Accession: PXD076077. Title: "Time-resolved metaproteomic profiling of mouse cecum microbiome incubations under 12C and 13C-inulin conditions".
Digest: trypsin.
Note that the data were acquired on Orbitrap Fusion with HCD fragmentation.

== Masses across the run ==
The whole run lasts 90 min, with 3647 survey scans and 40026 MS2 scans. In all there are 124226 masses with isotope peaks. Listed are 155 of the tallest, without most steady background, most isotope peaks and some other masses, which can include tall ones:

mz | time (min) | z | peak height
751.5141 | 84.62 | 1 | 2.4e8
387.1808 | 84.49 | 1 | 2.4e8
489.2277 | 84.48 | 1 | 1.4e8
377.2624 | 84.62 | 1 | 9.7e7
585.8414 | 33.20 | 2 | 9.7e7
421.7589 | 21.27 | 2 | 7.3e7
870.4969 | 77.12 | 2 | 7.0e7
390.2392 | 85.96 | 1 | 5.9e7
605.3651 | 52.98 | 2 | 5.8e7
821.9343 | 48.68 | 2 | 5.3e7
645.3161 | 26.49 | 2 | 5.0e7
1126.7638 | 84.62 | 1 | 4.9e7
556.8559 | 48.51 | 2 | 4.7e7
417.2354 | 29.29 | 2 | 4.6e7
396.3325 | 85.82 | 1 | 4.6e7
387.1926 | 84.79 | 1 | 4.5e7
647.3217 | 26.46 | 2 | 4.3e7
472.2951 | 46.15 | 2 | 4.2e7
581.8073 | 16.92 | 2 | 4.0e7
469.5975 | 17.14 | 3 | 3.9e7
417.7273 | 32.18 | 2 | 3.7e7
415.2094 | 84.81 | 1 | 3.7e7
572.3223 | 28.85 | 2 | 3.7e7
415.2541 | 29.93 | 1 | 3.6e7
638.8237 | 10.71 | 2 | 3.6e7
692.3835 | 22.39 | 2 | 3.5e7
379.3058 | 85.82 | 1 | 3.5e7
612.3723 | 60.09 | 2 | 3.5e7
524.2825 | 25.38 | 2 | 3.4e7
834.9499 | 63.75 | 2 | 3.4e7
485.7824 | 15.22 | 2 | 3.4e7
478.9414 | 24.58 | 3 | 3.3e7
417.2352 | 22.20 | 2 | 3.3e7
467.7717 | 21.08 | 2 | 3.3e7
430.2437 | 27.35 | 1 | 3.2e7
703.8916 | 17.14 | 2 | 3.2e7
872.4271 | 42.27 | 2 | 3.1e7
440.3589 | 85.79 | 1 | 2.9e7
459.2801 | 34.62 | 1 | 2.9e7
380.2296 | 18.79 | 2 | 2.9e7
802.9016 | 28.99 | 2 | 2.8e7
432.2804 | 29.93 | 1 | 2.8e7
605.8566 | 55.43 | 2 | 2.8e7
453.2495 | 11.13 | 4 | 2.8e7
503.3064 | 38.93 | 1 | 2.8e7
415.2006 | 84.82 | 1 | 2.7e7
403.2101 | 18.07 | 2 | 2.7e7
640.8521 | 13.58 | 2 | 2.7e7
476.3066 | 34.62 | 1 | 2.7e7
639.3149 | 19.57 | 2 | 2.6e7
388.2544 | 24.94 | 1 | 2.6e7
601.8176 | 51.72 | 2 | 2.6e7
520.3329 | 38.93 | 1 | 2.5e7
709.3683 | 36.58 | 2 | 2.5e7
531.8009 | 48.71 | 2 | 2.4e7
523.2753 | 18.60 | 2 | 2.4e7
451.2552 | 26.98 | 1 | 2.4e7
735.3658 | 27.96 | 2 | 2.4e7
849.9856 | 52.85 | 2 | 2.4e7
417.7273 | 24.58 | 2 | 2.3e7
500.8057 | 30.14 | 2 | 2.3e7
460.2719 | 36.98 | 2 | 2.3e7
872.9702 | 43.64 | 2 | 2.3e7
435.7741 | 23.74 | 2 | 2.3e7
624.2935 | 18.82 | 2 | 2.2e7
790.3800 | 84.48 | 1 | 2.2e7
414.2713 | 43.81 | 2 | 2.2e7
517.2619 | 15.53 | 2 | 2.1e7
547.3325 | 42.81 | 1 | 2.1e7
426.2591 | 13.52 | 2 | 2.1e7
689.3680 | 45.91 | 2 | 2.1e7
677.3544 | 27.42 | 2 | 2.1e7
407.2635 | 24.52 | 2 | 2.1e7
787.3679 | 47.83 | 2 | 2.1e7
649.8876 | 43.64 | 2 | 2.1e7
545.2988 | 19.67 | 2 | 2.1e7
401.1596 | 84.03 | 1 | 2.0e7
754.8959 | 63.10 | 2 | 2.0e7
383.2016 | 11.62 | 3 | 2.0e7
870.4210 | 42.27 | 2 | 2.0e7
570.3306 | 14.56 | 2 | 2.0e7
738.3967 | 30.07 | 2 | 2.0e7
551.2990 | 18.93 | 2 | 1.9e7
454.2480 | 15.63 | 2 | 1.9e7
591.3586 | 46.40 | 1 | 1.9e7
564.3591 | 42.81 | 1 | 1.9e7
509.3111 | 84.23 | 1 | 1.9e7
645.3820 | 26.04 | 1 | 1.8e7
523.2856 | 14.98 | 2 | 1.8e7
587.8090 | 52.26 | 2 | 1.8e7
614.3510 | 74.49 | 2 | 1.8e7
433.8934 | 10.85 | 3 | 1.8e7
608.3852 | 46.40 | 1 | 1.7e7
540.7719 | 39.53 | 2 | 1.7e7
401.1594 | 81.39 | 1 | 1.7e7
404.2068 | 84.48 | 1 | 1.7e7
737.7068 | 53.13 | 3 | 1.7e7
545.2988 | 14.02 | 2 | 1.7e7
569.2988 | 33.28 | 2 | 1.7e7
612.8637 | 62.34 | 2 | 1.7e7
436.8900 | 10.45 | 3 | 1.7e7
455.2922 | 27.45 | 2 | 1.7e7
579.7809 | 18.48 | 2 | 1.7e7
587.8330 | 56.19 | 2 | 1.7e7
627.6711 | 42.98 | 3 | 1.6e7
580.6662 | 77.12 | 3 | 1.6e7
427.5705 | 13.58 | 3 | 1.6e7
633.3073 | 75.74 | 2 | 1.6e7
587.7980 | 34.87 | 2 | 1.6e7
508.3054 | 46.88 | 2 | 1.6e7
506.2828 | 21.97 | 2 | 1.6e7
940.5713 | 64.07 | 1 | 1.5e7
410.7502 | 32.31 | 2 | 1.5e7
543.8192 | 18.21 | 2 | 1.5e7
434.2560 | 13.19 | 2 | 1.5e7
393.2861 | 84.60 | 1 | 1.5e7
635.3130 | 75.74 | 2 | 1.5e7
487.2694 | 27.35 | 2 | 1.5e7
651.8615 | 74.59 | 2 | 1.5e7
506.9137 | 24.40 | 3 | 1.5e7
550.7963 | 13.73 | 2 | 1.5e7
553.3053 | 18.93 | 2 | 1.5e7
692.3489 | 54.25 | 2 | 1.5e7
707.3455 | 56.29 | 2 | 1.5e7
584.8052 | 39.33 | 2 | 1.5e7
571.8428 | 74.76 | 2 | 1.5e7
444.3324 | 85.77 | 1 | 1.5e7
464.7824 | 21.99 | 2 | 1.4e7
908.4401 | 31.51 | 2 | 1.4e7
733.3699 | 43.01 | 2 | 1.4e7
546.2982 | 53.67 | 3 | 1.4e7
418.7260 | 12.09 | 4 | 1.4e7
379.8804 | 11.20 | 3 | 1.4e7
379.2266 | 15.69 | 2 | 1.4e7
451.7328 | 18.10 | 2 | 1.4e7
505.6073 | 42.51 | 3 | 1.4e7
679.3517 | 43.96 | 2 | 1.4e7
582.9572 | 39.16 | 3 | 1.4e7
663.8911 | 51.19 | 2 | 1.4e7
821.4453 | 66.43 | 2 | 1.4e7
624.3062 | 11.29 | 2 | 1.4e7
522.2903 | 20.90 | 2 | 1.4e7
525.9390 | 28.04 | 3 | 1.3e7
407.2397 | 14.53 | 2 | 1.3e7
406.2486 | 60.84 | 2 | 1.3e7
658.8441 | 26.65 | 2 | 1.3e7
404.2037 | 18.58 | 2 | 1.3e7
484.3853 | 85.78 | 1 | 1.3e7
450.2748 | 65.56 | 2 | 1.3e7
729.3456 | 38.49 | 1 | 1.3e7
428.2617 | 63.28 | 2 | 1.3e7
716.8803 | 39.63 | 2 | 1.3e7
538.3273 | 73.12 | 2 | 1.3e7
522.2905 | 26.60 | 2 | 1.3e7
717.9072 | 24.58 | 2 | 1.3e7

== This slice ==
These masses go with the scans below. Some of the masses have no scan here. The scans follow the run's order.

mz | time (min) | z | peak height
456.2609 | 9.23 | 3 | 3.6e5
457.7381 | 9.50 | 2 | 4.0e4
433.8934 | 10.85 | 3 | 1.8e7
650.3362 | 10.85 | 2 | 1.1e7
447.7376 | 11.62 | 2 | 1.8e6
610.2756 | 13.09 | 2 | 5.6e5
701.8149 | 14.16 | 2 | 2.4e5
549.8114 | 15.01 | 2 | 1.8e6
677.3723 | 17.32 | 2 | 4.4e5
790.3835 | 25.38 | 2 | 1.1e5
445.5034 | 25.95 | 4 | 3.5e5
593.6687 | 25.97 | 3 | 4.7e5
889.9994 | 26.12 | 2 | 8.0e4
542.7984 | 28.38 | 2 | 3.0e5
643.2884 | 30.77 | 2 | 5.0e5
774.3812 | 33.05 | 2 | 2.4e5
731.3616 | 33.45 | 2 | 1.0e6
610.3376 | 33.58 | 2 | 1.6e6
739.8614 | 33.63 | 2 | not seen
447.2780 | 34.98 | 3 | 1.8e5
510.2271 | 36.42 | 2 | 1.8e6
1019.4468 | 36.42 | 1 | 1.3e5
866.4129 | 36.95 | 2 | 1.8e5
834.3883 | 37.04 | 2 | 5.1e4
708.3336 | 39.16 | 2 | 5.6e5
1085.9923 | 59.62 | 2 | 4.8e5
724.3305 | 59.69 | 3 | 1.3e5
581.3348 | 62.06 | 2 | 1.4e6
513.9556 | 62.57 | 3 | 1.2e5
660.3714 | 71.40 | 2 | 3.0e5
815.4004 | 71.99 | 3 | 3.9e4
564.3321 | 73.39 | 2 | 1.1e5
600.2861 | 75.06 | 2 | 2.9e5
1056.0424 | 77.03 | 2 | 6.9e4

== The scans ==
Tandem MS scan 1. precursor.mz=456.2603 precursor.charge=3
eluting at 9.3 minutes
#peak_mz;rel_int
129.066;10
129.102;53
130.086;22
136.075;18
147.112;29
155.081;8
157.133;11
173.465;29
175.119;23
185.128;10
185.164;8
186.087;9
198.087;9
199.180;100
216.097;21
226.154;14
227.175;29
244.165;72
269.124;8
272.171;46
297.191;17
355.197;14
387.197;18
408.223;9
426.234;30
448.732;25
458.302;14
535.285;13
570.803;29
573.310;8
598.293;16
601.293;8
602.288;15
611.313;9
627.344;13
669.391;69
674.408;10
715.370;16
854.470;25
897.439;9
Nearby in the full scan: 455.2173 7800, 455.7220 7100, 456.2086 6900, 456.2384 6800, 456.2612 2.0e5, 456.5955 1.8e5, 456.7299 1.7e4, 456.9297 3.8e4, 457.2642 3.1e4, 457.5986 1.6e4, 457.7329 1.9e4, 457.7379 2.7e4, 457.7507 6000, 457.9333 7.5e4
Match: ILASQGQPAKEPK
Posterior probability: 0.99
Annotated peaks: [(199.180, "a2"), (244.165, "y2"), (669.391, "y6"), (129.102, "y1-H2O"), (426.234, "int PAKE"), (570.803, "y11++"), (227.175, "b2"), (147.112, "y1"), (854.470, "y8"), (130.086, "y1-NH3"), (216.097, "int SQ"), (297.191, "int PAK"), (355.197, "y3-H2O"), (226.154, "y2-H2O"), (627.344, "y12++"), (535.285, "y10++"), (157.133, "int LA-CO"), (185.128, "int LA"), (198.087, "int SQ-H2O"), (186.087, "int QG")]

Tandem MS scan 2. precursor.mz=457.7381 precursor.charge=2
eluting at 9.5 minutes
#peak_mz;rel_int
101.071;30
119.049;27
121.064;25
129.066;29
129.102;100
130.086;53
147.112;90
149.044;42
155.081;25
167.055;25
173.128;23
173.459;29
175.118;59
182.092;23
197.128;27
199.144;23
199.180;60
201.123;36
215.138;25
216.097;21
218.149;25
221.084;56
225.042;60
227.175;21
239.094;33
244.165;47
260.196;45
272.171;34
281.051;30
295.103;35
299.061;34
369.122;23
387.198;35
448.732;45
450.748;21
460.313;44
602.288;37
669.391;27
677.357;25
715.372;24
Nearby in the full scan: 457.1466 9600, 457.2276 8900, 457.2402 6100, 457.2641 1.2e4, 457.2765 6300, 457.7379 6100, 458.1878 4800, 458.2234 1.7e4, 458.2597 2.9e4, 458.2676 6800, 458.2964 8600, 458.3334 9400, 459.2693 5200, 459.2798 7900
Match: QAITNPDR
Posterior probability: 0.98
Annotated peaks: [(175.118, "y1"), (448.732, "precursor-H2O++"), (602.288, "y5"), (387.198, "y3"), (101.071, "a1"), (715.372, "y6"), (182.092, "b2-H2O")]

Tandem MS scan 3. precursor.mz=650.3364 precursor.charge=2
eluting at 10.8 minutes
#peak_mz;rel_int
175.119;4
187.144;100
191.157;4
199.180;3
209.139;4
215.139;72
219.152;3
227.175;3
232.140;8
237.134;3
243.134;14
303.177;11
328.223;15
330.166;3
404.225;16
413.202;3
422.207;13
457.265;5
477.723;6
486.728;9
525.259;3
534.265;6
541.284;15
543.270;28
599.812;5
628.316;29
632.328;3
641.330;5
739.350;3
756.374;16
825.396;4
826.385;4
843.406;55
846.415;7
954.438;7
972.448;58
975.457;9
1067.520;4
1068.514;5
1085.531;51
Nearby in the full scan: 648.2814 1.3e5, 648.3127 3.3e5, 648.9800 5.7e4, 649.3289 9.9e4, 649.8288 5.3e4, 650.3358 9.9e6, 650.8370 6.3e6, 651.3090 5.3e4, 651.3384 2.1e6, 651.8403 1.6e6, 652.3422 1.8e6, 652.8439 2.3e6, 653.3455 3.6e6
Match: TLLESQSHTAGR
Posterior probability: 0.99
Annotated peaks: [(187.144, "a2"), (215.139, "b2"), (972.448, "y9"), (843.406, "y8"), (1085.531, "y10"), (628.316, "y6"), (543.270, "y10++"), (404.225, "y4"), (756.374, "y7"), (328.223, "b3"), (541.284, "y5"), (243.134, "int LE"), (422.207, "y8++"), (303.177, "y3"), (486.728, "y9++"), (232.140, "y2"), (954.438, "y9-H2O"), (477.723, "y9-H2O++"), (534.265, "y10-H2O++"), (599.812, "y11++"), (641.330, "precursor-H2O++"), (1068.514, "y10-H2O isotope"), (457.265, "b4"), (175.119, "y1"), (826.385, "y8-NH3"), (825.396, "y8-H2O"), (1067.520, "y10-H2O"), (413.202, "y8-H2O++"), (199.180, "int LL-CO"), (739.350, "y7-NH3"), (330.166, "int LES"), (227.175, "int LL")]

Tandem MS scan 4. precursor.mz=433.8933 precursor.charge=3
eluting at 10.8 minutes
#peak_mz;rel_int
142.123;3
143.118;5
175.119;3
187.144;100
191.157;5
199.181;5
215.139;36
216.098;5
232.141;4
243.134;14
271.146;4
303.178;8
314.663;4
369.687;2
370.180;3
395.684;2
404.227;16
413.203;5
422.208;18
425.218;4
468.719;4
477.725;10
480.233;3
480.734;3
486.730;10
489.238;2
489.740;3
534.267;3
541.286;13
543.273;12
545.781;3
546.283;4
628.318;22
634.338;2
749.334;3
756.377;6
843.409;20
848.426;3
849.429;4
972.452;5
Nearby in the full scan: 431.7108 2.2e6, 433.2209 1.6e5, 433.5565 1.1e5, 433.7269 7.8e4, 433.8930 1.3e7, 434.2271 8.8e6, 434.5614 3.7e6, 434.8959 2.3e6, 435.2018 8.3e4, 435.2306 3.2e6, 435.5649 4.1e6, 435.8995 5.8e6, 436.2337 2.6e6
Same neutral mass as scan 3, in a different charge state and at about the same time. The peaks in common include that scan's y5, y6, y7, y8, y8++, y9, y9++ and y10++.
Match: TLLESQSHTAGR
Posterior probability: 0.99
Annotated peaks: [(187.144, "a2"), (215.139, "b2"), (628.318, "y6"), (843.409, "y8"), (422.208, "y8++"), (404.227, "y4"), (243.134, "int LE"), (541.286, "y5"), (543.273, "y10++"), (477.725, "y9-H2O++"), (486.730, "y9++"), (303.178, "y3"), (756.377, "y7"), (413.203, "y8-H2O++"), (216.098, "int SQ"), (972.452, "y9"), (232.141, "y2"), (271.146, "y5++"), (314.663, "y6++"), (370.180, "y7-NH3++"), (175.119, "y1"), (534.267, "y10-H2O++"), (369.687, "y7-H2O++")]

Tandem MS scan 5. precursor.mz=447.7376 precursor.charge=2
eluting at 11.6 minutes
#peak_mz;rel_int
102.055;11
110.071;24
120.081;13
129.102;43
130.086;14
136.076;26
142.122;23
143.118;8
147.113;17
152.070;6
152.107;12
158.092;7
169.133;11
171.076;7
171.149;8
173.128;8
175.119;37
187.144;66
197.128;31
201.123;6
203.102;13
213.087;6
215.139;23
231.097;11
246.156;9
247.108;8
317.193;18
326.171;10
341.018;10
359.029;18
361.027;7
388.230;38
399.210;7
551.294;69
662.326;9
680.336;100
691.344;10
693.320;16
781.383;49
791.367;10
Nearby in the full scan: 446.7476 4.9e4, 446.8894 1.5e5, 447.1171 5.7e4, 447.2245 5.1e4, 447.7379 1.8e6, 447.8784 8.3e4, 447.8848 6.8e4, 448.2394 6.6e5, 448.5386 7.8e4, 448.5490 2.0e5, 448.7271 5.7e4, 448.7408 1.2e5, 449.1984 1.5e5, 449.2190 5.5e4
Match: LTEYAAAR
Posterior probability: 0.99
Annotated peaks: [(680.336, "y6"), (551.294, "y5"), (187.144, "a2"), (781.383, "y7"), (388.230, "y4"), (175.119, "y1"), (197.128, "b2-H2O"), (136.076, "imm. Y"), (215.139, "b2"), (317.193, "y3"), (203.102, "int TE-CO"), (231.097, "int TE"), (102.055, "imm. E"), (326.171, "b3-H2O"), (662.326, "y6-H2O"), (246.156, "y2"), (158.092, "y1-NH3"), (213.087, "int TE-H2O")]

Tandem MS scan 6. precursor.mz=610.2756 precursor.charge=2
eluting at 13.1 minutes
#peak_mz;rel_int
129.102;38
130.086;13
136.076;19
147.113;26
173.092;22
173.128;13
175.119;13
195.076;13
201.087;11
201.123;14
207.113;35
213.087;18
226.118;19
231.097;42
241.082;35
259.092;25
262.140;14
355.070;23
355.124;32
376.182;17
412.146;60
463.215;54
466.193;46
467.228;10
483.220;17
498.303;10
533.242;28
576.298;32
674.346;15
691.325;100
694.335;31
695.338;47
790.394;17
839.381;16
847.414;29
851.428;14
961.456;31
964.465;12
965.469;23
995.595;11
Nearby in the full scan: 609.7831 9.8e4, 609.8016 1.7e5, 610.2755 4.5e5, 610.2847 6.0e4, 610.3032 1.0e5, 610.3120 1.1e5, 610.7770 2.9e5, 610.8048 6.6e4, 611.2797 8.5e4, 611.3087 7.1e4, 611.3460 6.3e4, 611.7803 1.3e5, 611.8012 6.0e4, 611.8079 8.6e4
Match: EENGVDLSNDK
Posterior probability: 0.99
Annotated peaks: [(691.325, "y6"), (412.146, "b4-H2O"), (463.215, "y4"), (231.097, "a2"), (129.102, "y1-H2O"), (241.082, "b2-H2O"), (355.124, "b3-H2O"), (576.298, "y5"), (961.456, "y9"), (847.414, "y8"), (147.113, "y1"), (259.092, "b2"), (376.182, "y3"), (790.394, "y7"), (201.123, "int LS"), (262.140, "y2"), (173.128, "int LS-CO"), (130.086, "y1-NH3")]

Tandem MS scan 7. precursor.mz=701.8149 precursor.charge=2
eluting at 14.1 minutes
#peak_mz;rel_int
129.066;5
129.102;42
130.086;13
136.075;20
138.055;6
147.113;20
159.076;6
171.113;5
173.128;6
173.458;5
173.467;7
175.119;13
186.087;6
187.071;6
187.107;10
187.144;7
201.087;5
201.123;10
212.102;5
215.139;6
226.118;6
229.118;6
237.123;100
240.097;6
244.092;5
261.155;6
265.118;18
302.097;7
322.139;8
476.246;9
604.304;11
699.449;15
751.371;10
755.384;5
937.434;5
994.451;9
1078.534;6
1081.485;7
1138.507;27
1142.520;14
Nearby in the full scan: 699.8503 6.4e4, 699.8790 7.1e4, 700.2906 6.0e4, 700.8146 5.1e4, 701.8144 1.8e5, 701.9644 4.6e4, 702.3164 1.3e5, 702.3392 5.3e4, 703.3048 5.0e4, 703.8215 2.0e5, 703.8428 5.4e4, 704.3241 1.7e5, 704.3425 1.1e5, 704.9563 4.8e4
Match: TYGSGGEFGATNNK
Posterior probability: 0.99
Annotated peaks: [(237.123, "a2"), (129.102, "y1-H2O"), (1138.507, "y12"), (147.113, "y1"), (136.075, "imm. Y"), (265.118, "b2"), (130.086, "y1-NH3"), (604.304, "y6"), (751.371, "y7"), (476.246, "y4"), (994.451, "y10"), (322.139, "b3"), (1081.485, "y11"), (261.155, "y2"), (187.071, "int GE"), (159.076, "int GE-CO"), (244.092, "int GGE"), (937.434, "y9"), (129.066, "int GA")]

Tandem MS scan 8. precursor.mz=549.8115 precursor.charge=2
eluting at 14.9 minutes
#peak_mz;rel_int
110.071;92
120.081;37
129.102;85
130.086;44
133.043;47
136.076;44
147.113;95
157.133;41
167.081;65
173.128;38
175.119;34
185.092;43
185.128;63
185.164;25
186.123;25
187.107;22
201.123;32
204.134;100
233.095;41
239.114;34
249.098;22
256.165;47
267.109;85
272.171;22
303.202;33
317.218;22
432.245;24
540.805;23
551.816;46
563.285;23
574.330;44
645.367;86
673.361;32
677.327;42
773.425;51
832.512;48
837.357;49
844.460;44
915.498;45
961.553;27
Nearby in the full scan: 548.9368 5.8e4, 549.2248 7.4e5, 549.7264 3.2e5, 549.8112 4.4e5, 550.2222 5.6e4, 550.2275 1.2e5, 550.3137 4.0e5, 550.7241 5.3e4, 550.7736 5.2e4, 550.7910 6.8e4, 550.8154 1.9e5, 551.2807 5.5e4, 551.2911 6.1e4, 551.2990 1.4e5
Match: HETTITLVGK
Posterior probability: 0.99
Annotated peaks: [(204.134, "y2"), (147.113, "y1"), (110.071, "imm. H"), (129.102, "y1-H2O"), (267.109, "b2"), (832.512, "y8"), (130.086, "y1-NH3"), (239.114, "a2"), (303.202, "y3"), (961.553, "y9"), (186.123, "y2-H2O"), (540.805, "precursor-H2O++"), (187.107, "y2-NH3"), (249.098, "b2-H2O")]
Likely interfering peptide: EMC[+57.0215]NMDAVK/2 at m/z 549.23, with y3 317.218, y4 432.245, y5 563.285, y6 677.327, y7 837.357

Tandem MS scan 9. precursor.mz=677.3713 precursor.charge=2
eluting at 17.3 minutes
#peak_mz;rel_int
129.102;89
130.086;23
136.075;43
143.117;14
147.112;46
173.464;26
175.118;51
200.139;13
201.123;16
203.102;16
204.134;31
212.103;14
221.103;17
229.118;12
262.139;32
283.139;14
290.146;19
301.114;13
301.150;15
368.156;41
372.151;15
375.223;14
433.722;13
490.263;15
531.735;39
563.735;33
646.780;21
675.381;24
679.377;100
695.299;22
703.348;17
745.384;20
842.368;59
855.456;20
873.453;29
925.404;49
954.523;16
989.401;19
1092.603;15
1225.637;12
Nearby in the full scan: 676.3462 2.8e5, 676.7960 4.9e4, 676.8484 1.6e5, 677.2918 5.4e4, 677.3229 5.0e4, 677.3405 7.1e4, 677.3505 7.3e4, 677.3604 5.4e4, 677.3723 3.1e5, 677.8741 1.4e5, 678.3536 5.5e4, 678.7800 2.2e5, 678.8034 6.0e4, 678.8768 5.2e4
Match: KGDVVTHELLDK
Posterior probability: 0.50
Alternatives: KGDVVTHEILDK, probability 0.50
The I/L forms fit the peaks equally well.
Annotated peaks (top candidate): [(129.102, "y1-H2O"), (147.112, "y1"), (368.156, "int THE"), (262.139, "y2"), (130.086, "y1-NH3"), (855.456, "y7"), (954.523, "y8"), (490.263, "b9++"), (301.150, "b3"), (1092.603, "b10"), (283.139, "b3-H2O"), (375.223, "y3"), (433.722, "b8++"), (1225.637, "y11")]

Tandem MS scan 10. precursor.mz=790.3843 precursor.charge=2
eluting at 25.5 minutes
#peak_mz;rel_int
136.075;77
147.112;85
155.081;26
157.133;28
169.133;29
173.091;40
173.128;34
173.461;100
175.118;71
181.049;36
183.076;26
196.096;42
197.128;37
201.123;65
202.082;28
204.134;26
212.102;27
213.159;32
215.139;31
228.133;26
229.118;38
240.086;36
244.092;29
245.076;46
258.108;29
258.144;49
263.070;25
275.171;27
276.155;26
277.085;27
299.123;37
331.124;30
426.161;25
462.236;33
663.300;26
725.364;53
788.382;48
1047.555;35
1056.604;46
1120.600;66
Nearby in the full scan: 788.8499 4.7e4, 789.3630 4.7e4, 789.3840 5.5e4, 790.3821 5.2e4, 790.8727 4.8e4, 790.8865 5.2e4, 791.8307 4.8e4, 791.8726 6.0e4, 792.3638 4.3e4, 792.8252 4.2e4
Match: TVM[+15.9949]ENQGAALM[+15.9949]GIGR
Posterior probability: 0.45
Alternatives: something else, probability 0.55
Annotated peaks: [(175.118, "y1"), (201.123, "b2"), (173.128, "a2")]

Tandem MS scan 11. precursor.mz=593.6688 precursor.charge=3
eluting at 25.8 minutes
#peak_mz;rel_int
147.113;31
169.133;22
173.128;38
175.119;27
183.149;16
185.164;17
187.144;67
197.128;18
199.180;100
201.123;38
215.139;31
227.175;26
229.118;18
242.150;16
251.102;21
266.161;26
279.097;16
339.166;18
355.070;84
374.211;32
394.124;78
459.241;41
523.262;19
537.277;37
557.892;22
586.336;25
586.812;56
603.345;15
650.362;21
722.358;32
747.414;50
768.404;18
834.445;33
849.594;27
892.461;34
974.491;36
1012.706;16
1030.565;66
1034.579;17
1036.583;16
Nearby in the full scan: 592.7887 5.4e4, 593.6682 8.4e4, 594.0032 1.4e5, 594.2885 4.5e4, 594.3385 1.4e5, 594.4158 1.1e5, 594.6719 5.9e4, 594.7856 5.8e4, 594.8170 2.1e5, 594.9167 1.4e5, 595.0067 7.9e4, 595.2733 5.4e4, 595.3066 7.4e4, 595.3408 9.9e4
Match: LIQEHKPVSPLFNTR
Posterior probability: 0.99
Annotated peaks: [(199.180, "a2"), (1030.565, "y9"), (747.414, "y6"), (537.277, "y4"), (834.445, "y7"), (374.211, "y6++"), (175.119, "y1"), (227.175, "b2"), (650.362, "y5"), (523.262, "int QEHK"), (768.404, "y13-NH3++")]

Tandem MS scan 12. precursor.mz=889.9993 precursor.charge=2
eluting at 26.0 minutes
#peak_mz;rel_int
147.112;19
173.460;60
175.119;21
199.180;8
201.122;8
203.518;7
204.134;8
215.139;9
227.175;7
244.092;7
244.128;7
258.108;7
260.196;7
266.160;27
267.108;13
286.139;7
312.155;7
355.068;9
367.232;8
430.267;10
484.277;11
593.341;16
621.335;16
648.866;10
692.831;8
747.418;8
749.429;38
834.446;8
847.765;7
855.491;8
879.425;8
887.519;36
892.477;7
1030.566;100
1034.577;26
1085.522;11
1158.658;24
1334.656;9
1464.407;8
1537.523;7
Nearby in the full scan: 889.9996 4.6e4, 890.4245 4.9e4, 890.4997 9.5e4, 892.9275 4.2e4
Same neutral mass as scan 11, in a different charge state and at about the same time. Shared peaks include scan 11's b2, y1, y6, y7 and y9.
Match: LIQEHKPVSPLFNTR
Posterior probability: 0.99
Annotated peaks: [(1030.566, "y9"), (749.429, "b6"), (1158.658, "y10"), (175.119, "y1"), (593.341, "a5"), (621.335, "b5"), (484.277, "b4"), (747.418, "y6"), (199.180, "a2"), (834.446, "y7"), (227.175, "b2")]

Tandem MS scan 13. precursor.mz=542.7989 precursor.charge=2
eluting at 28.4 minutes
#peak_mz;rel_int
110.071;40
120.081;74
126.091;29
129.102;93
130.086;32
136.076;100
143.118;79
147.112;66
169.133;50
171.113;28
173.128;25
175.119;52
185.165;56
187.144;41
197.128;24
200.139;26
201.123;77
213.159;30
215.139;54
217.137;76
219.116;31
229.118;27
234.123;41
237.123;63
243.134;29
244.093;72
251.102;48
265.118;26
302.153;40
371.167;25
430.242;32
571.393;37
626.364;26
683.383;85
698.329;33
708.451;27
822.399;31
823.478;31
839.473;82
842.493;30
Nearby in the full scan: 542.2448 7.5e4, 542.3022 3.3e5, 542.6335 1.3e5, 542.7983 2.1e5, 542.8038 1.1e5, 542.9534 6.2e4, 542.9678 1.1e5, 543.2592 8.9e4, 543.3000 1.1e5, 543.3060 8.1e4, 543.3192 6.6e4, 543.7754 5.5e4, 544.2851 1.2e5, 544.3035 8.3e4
Match: NFDHALVLR
Posterior probability: 0.90
Annotated peaks: [(120.081, "imm. F"), (175.119, "y1"), (234.123, "a2"), (110.071, "imm. H"), (571.393, "y5"), (698.329, "b6"), (823.478, "y7"), (708.451, "y6")]
Likely interfering peptide: IMGVGPVPASR/2 at m/z 542.30, with b3 302.153, y4 430.242, y6 626.364, y7 683.383, y9 839.473

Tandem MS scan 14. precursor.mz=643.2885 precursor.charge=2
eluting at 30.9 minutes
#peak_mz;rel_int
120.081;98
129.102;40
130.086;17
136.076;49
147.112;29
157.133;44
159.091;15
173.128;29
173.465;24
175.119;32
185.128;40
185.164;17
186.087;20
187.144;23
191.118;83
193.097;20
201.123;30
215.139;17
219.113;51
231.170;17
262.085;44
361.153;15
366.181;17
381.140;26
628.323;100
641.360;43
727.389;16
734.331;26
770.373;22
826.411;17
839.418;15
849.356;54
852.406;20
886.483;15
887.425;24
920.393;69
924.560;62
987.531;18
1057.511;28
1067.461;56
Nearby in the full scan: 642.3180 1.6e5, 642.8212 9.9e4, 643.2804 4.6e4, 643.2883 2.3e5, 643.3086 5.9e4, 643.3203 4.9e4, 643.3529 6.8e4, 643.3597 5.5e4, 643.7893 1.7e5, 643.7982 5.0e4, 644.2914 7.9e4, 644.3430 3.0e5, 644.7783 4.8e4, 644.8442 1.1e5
Match: AFFADTEEEAR
Posterior probability: 0.99
Annotated peaks: [(120.081, "imm. F"), (191.118, "a2"), (920.393, "y8"), (1067.461, "y9"), (849.356, "y7"), (219.113, "b2"), (175.119, "y1"), (734.331, "y6"), (366.181, "b3")]

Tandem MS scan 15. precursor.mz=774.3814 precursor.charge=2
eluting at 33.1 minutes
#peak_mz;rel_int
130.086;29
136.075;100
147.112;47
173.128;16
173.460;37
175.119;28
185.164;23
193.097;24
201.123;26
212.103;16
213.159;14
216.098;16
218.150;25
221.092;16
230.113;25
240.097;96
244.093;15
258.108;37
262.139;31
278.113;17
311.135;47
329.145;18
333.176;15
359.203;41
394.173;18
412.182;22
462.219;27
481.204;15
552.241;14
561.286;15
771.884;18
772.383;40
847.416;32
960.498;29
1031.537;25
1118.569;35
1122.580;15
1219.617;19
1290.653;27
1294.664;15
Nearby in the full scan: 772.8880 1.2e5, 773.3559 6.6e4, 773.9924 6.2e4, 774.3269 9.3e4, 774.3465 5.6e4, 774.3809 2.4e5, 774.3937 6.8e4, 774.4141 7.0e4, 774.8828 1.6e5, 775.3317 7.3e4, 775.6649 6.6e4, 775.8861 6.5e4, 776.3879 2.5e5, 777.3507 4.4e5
Match: EQATSALNTAVDEAK
Posterior probability: 0.98
Annotated peaks: [(240.097, "b2-H2O"), (311.135, "b3-H2O"), (147.112, "y1"), (258.108, "b2"), (1118.569, "y11"), (847.416, "y8"), (960.498, "y9"), (130.086, "y1-NH3"), (1290.653, "y13"), (462.219, "y4"), (201.123, "y2-NH3"), (218.150, "y2"), (230.113, "a2"), (1031.537, "y10"), (412.182, "b4-H2O"), (1219.617, "y12"), (329.145, "b3"), (216.098, "int NT"), (561.286, "y5")]

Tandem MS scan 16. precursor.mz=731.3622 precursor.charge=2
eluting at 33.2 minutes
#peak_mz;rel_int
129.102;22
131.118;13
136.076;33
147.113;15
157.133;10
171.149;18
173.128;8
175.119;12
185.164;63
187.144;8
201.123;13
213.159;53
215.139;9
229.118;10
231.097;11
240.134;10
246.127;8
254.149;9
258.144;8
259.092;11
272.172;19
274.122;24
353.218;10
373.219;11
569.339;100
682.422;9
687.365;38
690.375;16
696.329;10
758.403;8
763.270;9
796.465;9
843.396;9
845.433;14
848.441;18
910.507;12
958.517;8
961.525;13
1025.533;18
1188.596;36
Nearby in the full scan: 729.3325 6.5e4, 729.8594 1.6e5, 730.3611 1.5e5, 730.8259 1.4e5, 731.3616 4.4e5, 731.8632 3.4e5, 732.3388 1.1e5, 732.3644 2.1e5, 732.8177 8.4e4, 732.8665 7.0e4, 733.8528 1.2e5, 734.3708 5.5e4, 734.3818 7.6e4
Match: IC[+57.0215]YDNNIPVTPR
Posterior probability: 0.99
Annotated peaks: [(569.339, "y5"), (1188.596, "y10"), (136.076, "imm. Y"), (274.122, "b2"), (272.172, "y2"), (1025.533, "y9"), (201.123, "int VT"), (175.119, "y1"), (910.507, "y8"), (373.219, "y3"), (682.422, "y6"), (796.465, "y7"), (763.270, "b6-NH3"), (246.127, "a2"), (173.128, "int VT-CO")]

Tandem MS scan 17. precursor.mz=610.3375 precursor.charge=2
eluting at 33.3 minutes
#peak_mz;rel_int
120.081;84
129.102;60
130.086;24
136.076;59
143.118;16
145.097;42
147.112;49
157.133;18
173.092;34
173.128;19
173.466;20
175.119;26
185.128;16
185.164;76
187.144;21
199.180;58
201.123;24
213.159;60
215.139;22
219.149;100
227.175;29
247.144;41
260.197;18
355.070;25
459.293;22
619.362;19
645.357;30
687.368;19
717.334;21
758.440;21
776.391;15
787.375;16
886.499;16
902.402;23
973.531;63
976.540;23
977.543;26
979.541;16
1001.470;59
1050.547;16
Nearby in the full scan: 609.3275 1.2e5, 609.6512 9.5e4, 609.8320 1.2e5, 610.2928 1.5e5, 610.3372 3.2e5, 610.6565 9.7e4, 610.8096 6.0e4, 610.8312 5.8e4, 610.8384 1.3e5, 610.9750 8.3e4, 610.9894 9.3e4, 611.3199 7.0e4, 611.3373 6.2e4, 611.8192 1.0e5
Match: VFSGAIADGGVVK
Posterior probability: 0.99
Annotated peaks: [(219.149, "a2"), (120.081, "imm. F"), (973.531, "y11"), (129.102, "y1-H2O"), (147.112, "y1"), (247.144, "b2"), (645.357, "y7"), (130.086, "y1-NH3"), (459.293, "y5"), (758.440, "y8"), (886.499, "y10")]

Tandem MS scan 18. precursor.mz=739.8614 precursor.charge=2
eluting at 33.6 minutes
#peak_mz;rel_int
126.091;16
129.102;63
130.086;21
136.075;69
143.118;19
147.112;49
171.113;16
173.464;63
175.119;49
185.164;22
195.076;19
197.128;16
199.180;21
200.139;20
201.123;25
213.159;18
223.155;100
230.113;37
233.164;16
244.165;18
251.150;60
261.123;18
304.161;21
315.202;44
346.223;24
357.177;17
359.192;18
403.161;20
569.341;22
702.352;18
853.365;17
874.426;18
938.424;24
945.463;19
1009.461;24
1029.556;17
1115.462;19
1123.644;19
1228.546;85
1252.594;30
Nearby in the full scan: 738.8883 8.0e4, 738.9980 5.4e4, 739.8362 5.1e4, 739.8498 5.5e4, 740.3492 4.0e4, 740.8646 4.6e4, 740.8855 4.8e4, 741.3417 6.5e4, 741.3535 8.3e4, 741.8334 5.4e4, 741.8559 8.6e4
Match: ADIGLAGM[+15.9949]TVTEER
Posterior probability: 0.90
Annotated peaks: [(175.119, "y1"), (938.424, "y8"), (1009.461, "y9"), (304.161, "y2"), (945.463, "b10"), (874.426, "y8-CH4SO"), (357.177, "b4")]

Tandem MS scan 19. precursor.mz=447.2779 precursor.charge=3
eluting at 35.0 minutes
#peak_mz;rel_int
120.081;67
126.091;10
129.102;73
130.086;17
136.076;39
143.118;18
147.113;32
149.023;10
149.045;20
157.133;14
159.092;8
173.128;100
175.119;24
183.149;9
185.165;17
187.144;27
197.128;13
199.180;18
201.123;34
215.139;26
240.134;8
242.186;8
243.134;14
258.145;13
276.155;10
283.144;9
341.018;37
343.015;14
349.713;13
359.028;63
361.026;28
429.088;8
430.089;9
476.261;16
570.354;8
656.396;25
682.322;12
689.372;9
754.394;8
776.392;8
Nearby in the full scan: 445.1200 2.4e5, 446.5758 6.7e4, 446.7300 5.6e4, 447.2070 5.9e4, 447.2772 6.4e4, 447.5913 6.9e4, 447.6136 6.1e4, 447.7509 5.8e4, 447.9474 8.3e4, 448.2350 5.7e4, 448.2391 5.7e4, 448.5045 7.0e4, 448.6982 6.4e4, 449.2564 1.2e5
Match: TVELIKPVAIEK
Posterior probability: 0.85
Alternatives: something else, probability 0.15
Annotated peaks: [(173.128, "a2"), (129.102, "y1-H2O"), (201.123, "b2"), (147.113, "y1"), (656.396, "y6"), (130.086, "y1-NH3"), (258.145, "y2-H2O"), (276.155, "y2"), (570.354, "y10++")]

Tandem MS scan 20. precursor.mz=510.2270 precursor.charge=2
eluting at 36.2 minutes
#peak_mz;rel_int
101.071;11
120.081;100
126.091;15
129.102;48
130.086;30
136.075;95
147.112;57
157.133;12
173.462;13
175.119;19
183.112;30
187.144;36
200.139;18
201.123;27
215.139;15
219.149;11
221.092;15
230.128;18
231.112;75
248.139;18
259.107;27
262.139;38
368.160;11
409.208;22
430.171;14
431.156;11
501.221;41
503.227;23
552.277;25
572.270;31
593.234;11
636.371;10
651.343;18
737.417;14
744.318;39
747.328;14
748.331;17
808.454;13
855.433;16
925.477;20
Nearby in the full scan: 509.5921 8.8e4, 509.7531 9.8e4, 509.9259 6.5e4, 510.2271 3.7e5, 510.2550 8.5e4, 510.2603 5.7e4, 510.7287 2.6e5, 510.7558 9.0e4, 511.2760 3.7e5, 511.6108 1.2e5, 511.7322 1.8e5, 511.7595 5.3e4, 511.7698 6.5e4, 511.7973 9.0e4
Match: QFGDYFDK
Posterior probability: 0.99
Annotated peaks: [(120.081, "imm. F"), (136.075, "imm. Y"), (147.112, "y1"), (129.102, "y1-H2O"), (501.221, "precursor-H2O++"), (744.318, "y6"), (262.139, "y2"), (572.270, "y4"), (130.086, "y1-NH3"), (259.107, "b2-NH3"), (409.208, "y3"), (248.139, "a2"), (430.171, "b4-H2O"), (101.071, "a1"), (431.156, "b4-NH3"), (593.234, "b5-H2O")]

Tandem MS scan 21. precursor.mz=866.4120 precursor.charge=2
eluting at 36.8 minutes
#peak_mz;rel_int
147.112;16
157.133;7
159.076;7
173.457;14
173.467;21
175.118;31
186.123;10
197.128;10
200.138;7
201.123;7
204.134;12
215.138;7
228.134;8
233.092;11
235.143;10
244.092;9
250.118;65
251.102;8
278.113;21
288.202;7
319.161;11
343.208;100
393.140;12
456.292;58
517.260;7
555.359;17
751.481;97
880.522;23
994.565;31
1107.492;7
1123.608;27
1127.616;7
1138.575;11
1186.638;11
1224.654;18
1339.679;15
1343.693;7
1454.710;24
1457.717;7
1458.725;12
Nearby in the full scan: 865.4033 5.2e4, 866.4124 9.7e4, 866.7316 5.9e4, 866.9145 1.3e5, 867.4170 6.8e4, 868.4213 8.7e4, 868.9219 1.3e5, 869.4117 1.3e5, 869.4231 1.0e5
Match: NYDDTENEPVVLPAR
Posterior probability: 0.99
Annotated peaks: [(343.208, "y3"), (751.481, "y7"), (250.118, "a2"), (456.292, "y4"), (175.118, "y1"), (994.565, "y9"), (1123.608, "y10"), (1454.710, "y13"), (880.522, "y8"), (278.113, "b2"), (1224.654, "y11"), (555.359, "y5"), (1339.679, "y12"), (393.140, "b3"), (197.128, "int PV"), (244.092, "int EN")]

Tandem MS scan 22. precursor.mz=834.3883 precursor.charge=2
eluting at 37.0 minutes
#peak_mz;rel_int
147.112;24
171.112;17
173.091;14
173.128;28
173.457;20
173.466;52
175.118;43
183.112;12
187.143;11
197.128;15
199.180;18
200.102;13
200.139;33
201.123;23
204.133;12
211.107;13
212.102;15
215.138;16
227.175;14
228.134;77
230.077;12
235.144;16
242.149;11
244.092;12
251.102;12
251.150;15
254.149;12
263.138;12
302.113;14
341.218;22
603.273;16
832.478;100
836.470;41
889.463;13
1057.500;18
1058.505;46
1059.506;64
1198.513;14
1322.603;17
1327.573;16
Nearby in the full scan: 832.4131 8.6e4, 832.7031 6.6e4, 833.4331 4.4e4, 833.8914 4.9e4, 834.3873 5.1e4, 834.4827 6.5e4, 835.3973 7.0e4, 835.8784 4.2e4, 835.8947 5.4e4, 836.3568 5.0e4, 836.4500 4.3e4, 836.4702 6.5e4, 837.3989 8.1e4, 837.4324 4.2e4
Match: NLLEYDQVM[+15.9949]NEQR
Posterior probability: 0.65
Alternatives: something else, probability 0.35
Annotated peaks: [(228.134, "b2"), (175.118, "y1"), (200.139, "a2"), (341.218, "b3"), (1198.513, "y9"), (211.107, "b2-NH3")]

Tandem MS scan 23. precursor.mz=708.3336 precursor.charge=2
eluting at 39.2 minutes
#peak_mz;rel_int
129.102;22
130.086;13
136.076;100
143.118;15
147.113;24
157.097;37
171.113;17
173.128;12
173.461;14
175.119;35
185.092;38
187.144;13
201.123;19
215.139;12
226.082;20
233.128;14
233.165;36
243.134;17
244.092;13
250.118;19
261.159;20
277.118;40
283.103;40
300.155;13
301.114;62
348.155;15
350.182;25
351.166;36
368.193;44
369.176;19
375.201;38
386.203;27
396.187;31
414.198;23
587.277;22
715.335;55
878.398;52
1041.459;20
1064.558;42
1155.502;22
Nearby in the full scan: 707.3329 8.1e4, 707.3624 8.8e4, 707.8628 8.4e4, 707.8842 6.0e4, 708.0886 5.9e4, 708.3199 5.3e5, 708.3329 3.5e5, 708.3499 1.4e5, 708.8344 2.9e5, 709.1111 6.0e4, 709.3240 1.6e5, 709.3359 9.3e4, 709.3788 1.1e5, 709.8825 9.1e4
Match: LFNYYGAPDAER
Posterior probability: 0.99
Annotated peaks: [(136.076, "imm. Y"), (715.335, "y7"), (878.398, "y8"), (375.201, "b3"), (233.165, "a2"), (175.119, "y1"), (1155.502, "y10"), (587.277, "y5"), (261.159, "b2"), (1041.459, "b9")]

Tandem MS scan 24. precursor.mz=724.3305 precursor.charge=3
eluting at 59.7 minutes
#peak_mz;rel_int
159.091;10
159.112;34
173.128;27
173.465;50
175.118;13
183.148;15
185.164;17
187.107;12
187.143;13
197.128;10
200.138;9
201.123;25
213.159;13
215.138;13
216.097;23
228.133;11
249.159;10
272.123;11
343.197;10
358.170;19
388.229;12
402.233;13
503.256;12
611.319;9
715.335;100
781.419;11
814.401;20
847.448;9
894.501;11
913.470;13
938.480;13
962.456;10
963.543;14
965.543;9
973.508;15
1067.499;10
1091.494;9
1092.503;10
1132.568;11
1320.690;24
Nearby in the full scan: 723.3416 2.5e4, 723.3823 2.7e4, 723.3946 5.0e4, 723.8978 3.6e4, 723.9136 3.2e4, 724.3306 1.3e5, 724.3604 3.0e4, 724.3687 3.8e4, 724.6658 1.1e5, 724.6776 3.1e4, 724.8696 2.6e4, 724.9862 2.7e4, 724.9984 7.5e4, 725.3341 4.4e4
Match: SLSDEEGYETFVVPDDVGGR
Posterior probability: 0.90
Annotated peaks: [(715.335, "y7"), (173.128, "a2"), (201.123, "b2"), (814.401, "y8"), (358.170, "y7++"), (913.470, "y9"), (175.118, "y1"), (503.256, "y5"), (388.229, "y4"), (272.123, "int DVG")]

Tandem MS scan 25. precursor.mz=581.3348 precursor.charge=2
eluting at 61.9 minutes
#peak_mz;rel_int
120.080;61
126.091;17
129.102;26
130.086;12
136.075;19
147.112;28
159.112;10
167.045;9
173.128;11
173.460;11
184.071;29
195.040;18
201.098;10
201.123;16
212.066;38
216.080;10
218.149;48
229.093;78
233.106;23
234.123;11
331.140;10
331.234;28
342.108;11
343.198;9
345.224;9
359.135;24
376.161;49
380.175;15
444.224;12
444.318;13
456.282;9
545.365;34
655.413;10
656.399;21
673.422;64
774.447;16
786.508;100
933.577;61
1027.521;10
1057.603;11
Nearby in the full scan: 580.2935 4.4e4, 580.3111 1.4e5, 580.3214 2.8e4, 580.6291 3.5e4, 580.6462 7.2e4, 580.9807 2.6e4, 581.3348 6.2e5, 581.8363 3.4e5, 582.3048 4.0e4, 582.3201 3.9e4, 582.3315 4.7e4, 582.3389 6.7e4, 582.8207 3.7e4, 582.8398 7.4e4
Match: NNFLQTLIAK
Posterior probability: 0.99
Annotated peaks: [(786.508, "y7"), (229.093, "b2"), (673.422, "y6"), (933.577, "y8"), (120.080, "imm. F"), (376.161, "b3"), (218.149, "y2"), (212.066, "b2-NH3"), (545.365, "y5"), (147.112, "y1"), (331.234, "y3"), (129.102, "y1-H2O"), (359.135, "b3-NH3"), (656.399, "y6-NH3"), (201.123, "y2-NH3"), (444.318, "y4"), (130.086, "y1-NH3"), (655.413, "y6-H2O"), (201.098, "a2"), (456.282, "int LQTL"), (343.198, "int LQT")]

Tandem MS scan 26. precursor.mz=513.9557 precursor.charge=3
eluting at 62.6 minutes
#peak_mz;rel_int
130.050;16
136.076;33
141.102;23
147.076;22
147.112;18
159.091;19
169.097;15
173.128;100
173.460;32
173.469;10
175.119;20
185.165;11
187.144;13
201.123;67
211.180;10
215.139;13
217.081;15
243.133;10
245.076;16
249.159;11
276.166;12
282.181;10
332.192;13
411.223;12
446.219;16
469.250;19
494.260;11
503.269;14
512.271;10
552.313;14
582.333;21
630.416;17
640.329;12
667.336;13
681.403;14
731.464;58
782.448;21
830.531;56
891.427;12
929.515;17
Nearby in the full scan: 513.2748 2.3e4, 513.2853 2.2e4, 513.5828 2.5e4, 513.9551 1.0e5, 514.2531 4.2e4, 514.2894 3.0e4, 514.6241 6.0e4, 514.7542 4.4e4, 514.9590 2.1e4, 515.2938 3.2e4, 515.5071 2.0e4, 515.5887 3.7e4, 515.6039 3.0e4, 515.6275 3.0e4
Match: PALETVFTVLHAGGK
Posterior probability: 0.99
Annotated peaks: [(141.102, "a2"), (582.333, "y6"), (782.448, "y8"), (469.250, "y5"), (147.112, "y1"), (929.515, "y9"), (169.097, "b2"), (681.403, "y7"), (332.192, "y4"), (411.223, "b4"), (494.260, "b5-H2O"), (512.271, "b5"), (282.181, "b3")]

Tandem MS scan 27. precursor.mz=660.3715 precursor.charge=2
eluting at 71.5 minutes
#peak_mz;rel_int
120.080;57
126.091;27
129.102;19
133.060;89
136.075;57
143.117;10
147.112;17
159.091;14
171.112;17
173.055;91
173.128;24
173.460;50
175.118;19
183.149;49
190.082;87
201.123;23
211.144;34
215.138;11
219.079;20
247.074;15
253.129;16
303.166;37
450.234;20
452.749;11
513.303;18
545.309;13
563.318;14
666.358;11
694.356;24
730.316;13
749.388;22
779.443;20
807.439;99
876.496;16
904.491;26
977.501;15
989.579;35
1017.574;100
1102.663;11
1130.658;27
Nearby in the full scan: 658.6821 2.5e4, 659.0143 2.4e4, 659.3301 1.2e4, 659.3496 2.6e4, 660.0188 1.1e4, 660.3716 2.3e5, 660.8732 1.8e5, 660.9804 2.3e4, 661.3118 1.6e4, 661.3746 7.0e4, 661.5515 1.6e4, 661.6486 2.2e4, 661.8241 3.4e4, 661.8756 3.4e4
Match: LPPGPTPFPIIGN
Posterior probability: 0.99
Annotated peaks: [(1017.574, "b10"), (807.439, "b8"), (173.055, "y2-NH3"), (133.060, "y1"), (190.082, "y2"), (120.080, "imm. F"), (183.149, "a2"), (303.166, "y3"), (989.579, "a10"), (211.144, "b2"), (1130.658, "b11"), (904.491, "b9"), (450.234, "int PPGPT"), (779.443, "a8"), (513.303, "y5"), (171.112, "int IG"), (876.496, "a9"), (563.318, "b6"), (545.309, "b6-H2O"), (1102.663, "a11"), (143.117, "int IG-CO")]

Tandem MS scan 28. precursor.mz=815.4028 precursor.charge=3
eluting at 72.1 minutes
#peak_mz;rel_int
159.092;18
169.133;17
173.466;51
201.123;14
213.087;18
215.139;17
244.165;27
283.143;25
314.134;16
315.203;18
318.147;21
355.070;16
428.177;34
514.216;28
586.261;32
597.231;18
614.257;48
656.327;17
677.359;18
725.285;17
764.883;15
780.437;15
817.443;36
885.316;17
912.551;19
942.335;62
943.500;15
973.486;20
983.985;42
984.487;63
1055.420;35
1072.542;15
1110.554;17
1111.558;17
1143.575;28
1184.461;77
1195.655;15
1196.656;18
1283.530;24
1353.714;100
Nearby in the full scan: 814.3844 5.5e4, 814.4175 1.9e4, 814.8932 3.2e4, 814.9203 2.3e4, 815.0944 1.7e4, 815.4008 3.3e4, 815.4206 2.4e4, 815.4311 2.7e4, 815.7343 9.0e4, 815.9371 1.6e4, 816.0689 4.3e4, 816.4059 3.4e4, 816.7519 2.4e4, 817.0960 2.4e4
Match: GVDDLDFFIGDEAIEKPTYATK
Posterior probability: 0.30
Alternatives: AFGC[+57.0215]QSGLQYHKRTQHIQER, probability 0.20; something else, probability 0.50
The evidence is split between these peptides.
Annotated peaks (top candidate): nothing assigned

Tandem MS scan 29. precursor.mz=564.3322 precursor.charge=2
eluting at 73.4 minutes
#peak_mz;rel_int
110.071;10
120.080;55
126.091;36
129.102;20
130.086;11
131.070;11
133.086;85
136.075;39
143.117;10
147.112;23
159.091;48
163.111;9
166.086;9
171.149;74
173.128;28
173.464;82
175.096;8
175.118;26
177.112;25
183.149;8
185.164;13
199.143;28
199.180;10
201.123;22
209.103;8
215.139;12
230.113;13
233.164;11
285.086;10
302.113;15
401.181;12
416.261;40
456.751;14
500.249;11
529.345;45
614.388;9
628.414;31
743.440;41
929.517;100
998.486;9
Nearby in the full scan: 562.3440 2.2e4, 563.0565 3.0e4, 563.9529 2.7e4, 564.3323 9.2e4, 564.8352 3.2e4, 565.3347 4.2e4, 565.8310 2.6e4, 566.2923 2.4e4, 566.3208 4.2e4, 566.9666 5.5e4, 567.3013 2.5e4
Match: VVWDVLGALR
Posterior probability: 0.99
Annotated peaks: [(929.517, "y8"), (171.149, "a2"), (159.091, "imm. W"), (529.345, "y5"), (743.440, "y7"), (416.261, "y4"), (628.414, "y6"), (199.143, "b2"), (175.118, "y1"), (302.113, "int WD"), (456.751, "y8-NH3++"), (401.181, "int VWD"), (500.249, "b4")]

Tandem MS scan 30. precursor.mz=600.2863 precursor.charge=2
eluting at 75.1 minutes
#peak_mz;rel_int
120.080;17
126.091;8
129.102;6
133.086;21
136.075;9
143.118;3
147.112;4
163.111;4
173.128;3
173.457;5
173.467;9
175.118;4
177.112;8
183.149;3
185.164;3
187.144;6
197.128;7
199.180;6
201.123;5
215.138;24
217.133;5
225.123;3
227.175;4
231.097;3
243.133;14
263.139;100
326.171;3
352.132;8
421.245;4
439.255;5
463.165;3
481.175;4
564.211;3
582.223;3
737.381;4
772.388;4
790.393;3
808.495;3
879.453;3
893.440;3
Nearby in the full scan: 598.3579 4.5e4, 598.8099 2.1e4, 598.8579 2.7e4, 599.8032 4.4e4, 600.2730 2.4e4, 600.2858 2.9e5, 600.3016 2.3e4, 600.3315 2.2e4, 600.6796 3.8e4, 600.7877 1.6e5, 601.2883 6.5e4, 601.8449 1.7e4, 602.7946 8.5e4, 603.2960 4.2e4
Match: ELLTEFGM[+15.9949]PF
Posterior probability: 0.60
Alternatives: something else, probability 0.40
Annotated peaks: [(263.139, "y2"), (215.138, "a2"), (120.080, "imm. F"), (243.133, "b2"), (352.132, "int FGM[+15.9949]"), (199.180, "int LL-CO"), (439.255, "b4-H2O"), (481.175, "int EFGM[+15.9949]"), (227.175, "int LL"), (772.388, "b7-H2O"), (225.123, "b2-H2O"), (790.393, "b7"), (231.097, "int TE"), (893.440, "y8-CH4SO")]

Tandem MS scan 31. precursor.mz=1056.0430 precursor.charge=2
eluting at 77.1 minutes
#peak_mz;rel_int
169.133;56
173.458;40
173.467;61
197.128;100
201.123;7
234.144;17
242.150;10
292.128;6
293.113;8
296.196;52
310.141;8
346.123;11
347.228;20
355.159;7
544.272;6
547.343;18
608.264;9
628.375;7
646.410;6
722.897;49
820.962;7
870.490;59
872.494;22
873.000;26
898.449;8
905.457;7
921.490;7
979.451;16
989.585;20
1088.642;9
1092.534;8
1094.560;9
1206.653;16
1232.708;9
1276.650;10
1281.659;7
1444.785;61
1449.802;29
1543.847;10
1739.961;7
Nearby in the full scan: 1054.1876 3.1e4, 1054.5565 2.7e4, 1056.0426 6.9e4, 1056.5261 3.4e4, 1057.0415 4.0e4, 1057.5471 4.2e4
Match: TEDVYLLAILTAAQANM[+15.9949]EK via the M+1 peak
Posterior probability: 0.60
Alternatives: something else, probability 0.40
Annotated peaks: [(979.451, "y9"), (346.123, "b3"), (1276.650, "y12"), (608.264, "b5"), (1092.534, "y10"), (905.457, "b8"), (544.272, "y5-CH4SO")]

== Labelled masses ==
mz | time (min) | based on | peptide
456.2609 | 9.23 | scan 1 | ILASQGQPAKEPK
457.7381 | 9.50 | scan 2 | QAITNPDR
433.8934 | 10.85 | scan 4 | TLLESQSHTAGR
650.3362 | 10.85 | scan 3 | TLLESQSHTAGR
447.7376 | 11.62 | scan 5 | LTEYAAAR
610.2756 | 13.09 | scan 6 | EENGVDLSNDK
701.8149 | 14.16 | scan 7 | TYGSGGEFGATNNK
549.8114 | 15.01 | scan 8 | HETTITLVGK
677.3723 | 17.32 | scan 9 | KGDVVTHELLDK (I or L uncertain)
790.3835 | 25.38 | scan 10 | TVM[+15.9949]ENQGAALM[+15.9949]GIGR (only a guess)
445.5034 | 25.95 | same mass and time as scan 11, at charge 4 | LIQEHKPVSPLFNTR
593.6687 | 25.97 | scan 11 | LIQEHKPVSPLFNTR
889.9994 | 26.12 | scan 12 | LIQEHKPVSPLFNTR
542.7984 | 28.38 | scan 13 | NFDHALVLR
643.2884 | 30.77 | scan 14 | AFFADTEEEAR
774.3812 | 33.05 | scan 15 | EQATSALNTAVDEAK
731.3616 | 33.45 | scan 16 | IC[+57.0215]YDNNIPVTPR
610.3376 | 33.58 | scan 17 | VFSGAIADGGVVK
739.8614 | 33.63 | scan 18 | ADIGLAGM[+15.9949]TVTEER
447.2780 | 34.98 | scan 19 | TVELIKPVAIEK
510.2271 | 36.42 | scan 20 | QFGDYFDK
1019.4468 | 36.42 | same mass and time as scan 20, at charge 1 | QFGDYFDK
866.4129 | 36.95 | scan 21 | NYDDTENEPVVLPAR
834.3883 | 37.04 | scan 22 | NLLEYDQVM[+15.9949]NEQR (uncertain)
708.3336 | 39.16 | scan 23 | LFNYYGAPDAER
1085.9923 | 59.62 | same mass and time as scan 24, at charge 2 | SLSDEEGYETFVVPDDVGGR
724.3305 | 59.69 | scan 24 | SLSDEEGYETFVVPDDVGGR
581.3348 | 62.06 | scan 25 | NNFLQTLIAK
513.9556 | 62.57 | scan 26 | PALETVFTVLHAGGK
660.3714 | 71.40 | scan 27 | LPPGPTPFPIIGN
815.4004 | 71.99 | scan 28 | GVDDLDFFIGDEAIEKPTYATK (only a guess)
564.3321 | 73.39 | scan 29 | VVWDVLGALR
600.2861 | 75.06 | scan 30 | ELLTEFGM[+15.9949]PF (uncertain)
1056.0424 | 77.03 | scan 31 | TEDVYLLAILTAAQANM[+15.9949]EK via the M+1 peak (uncertain)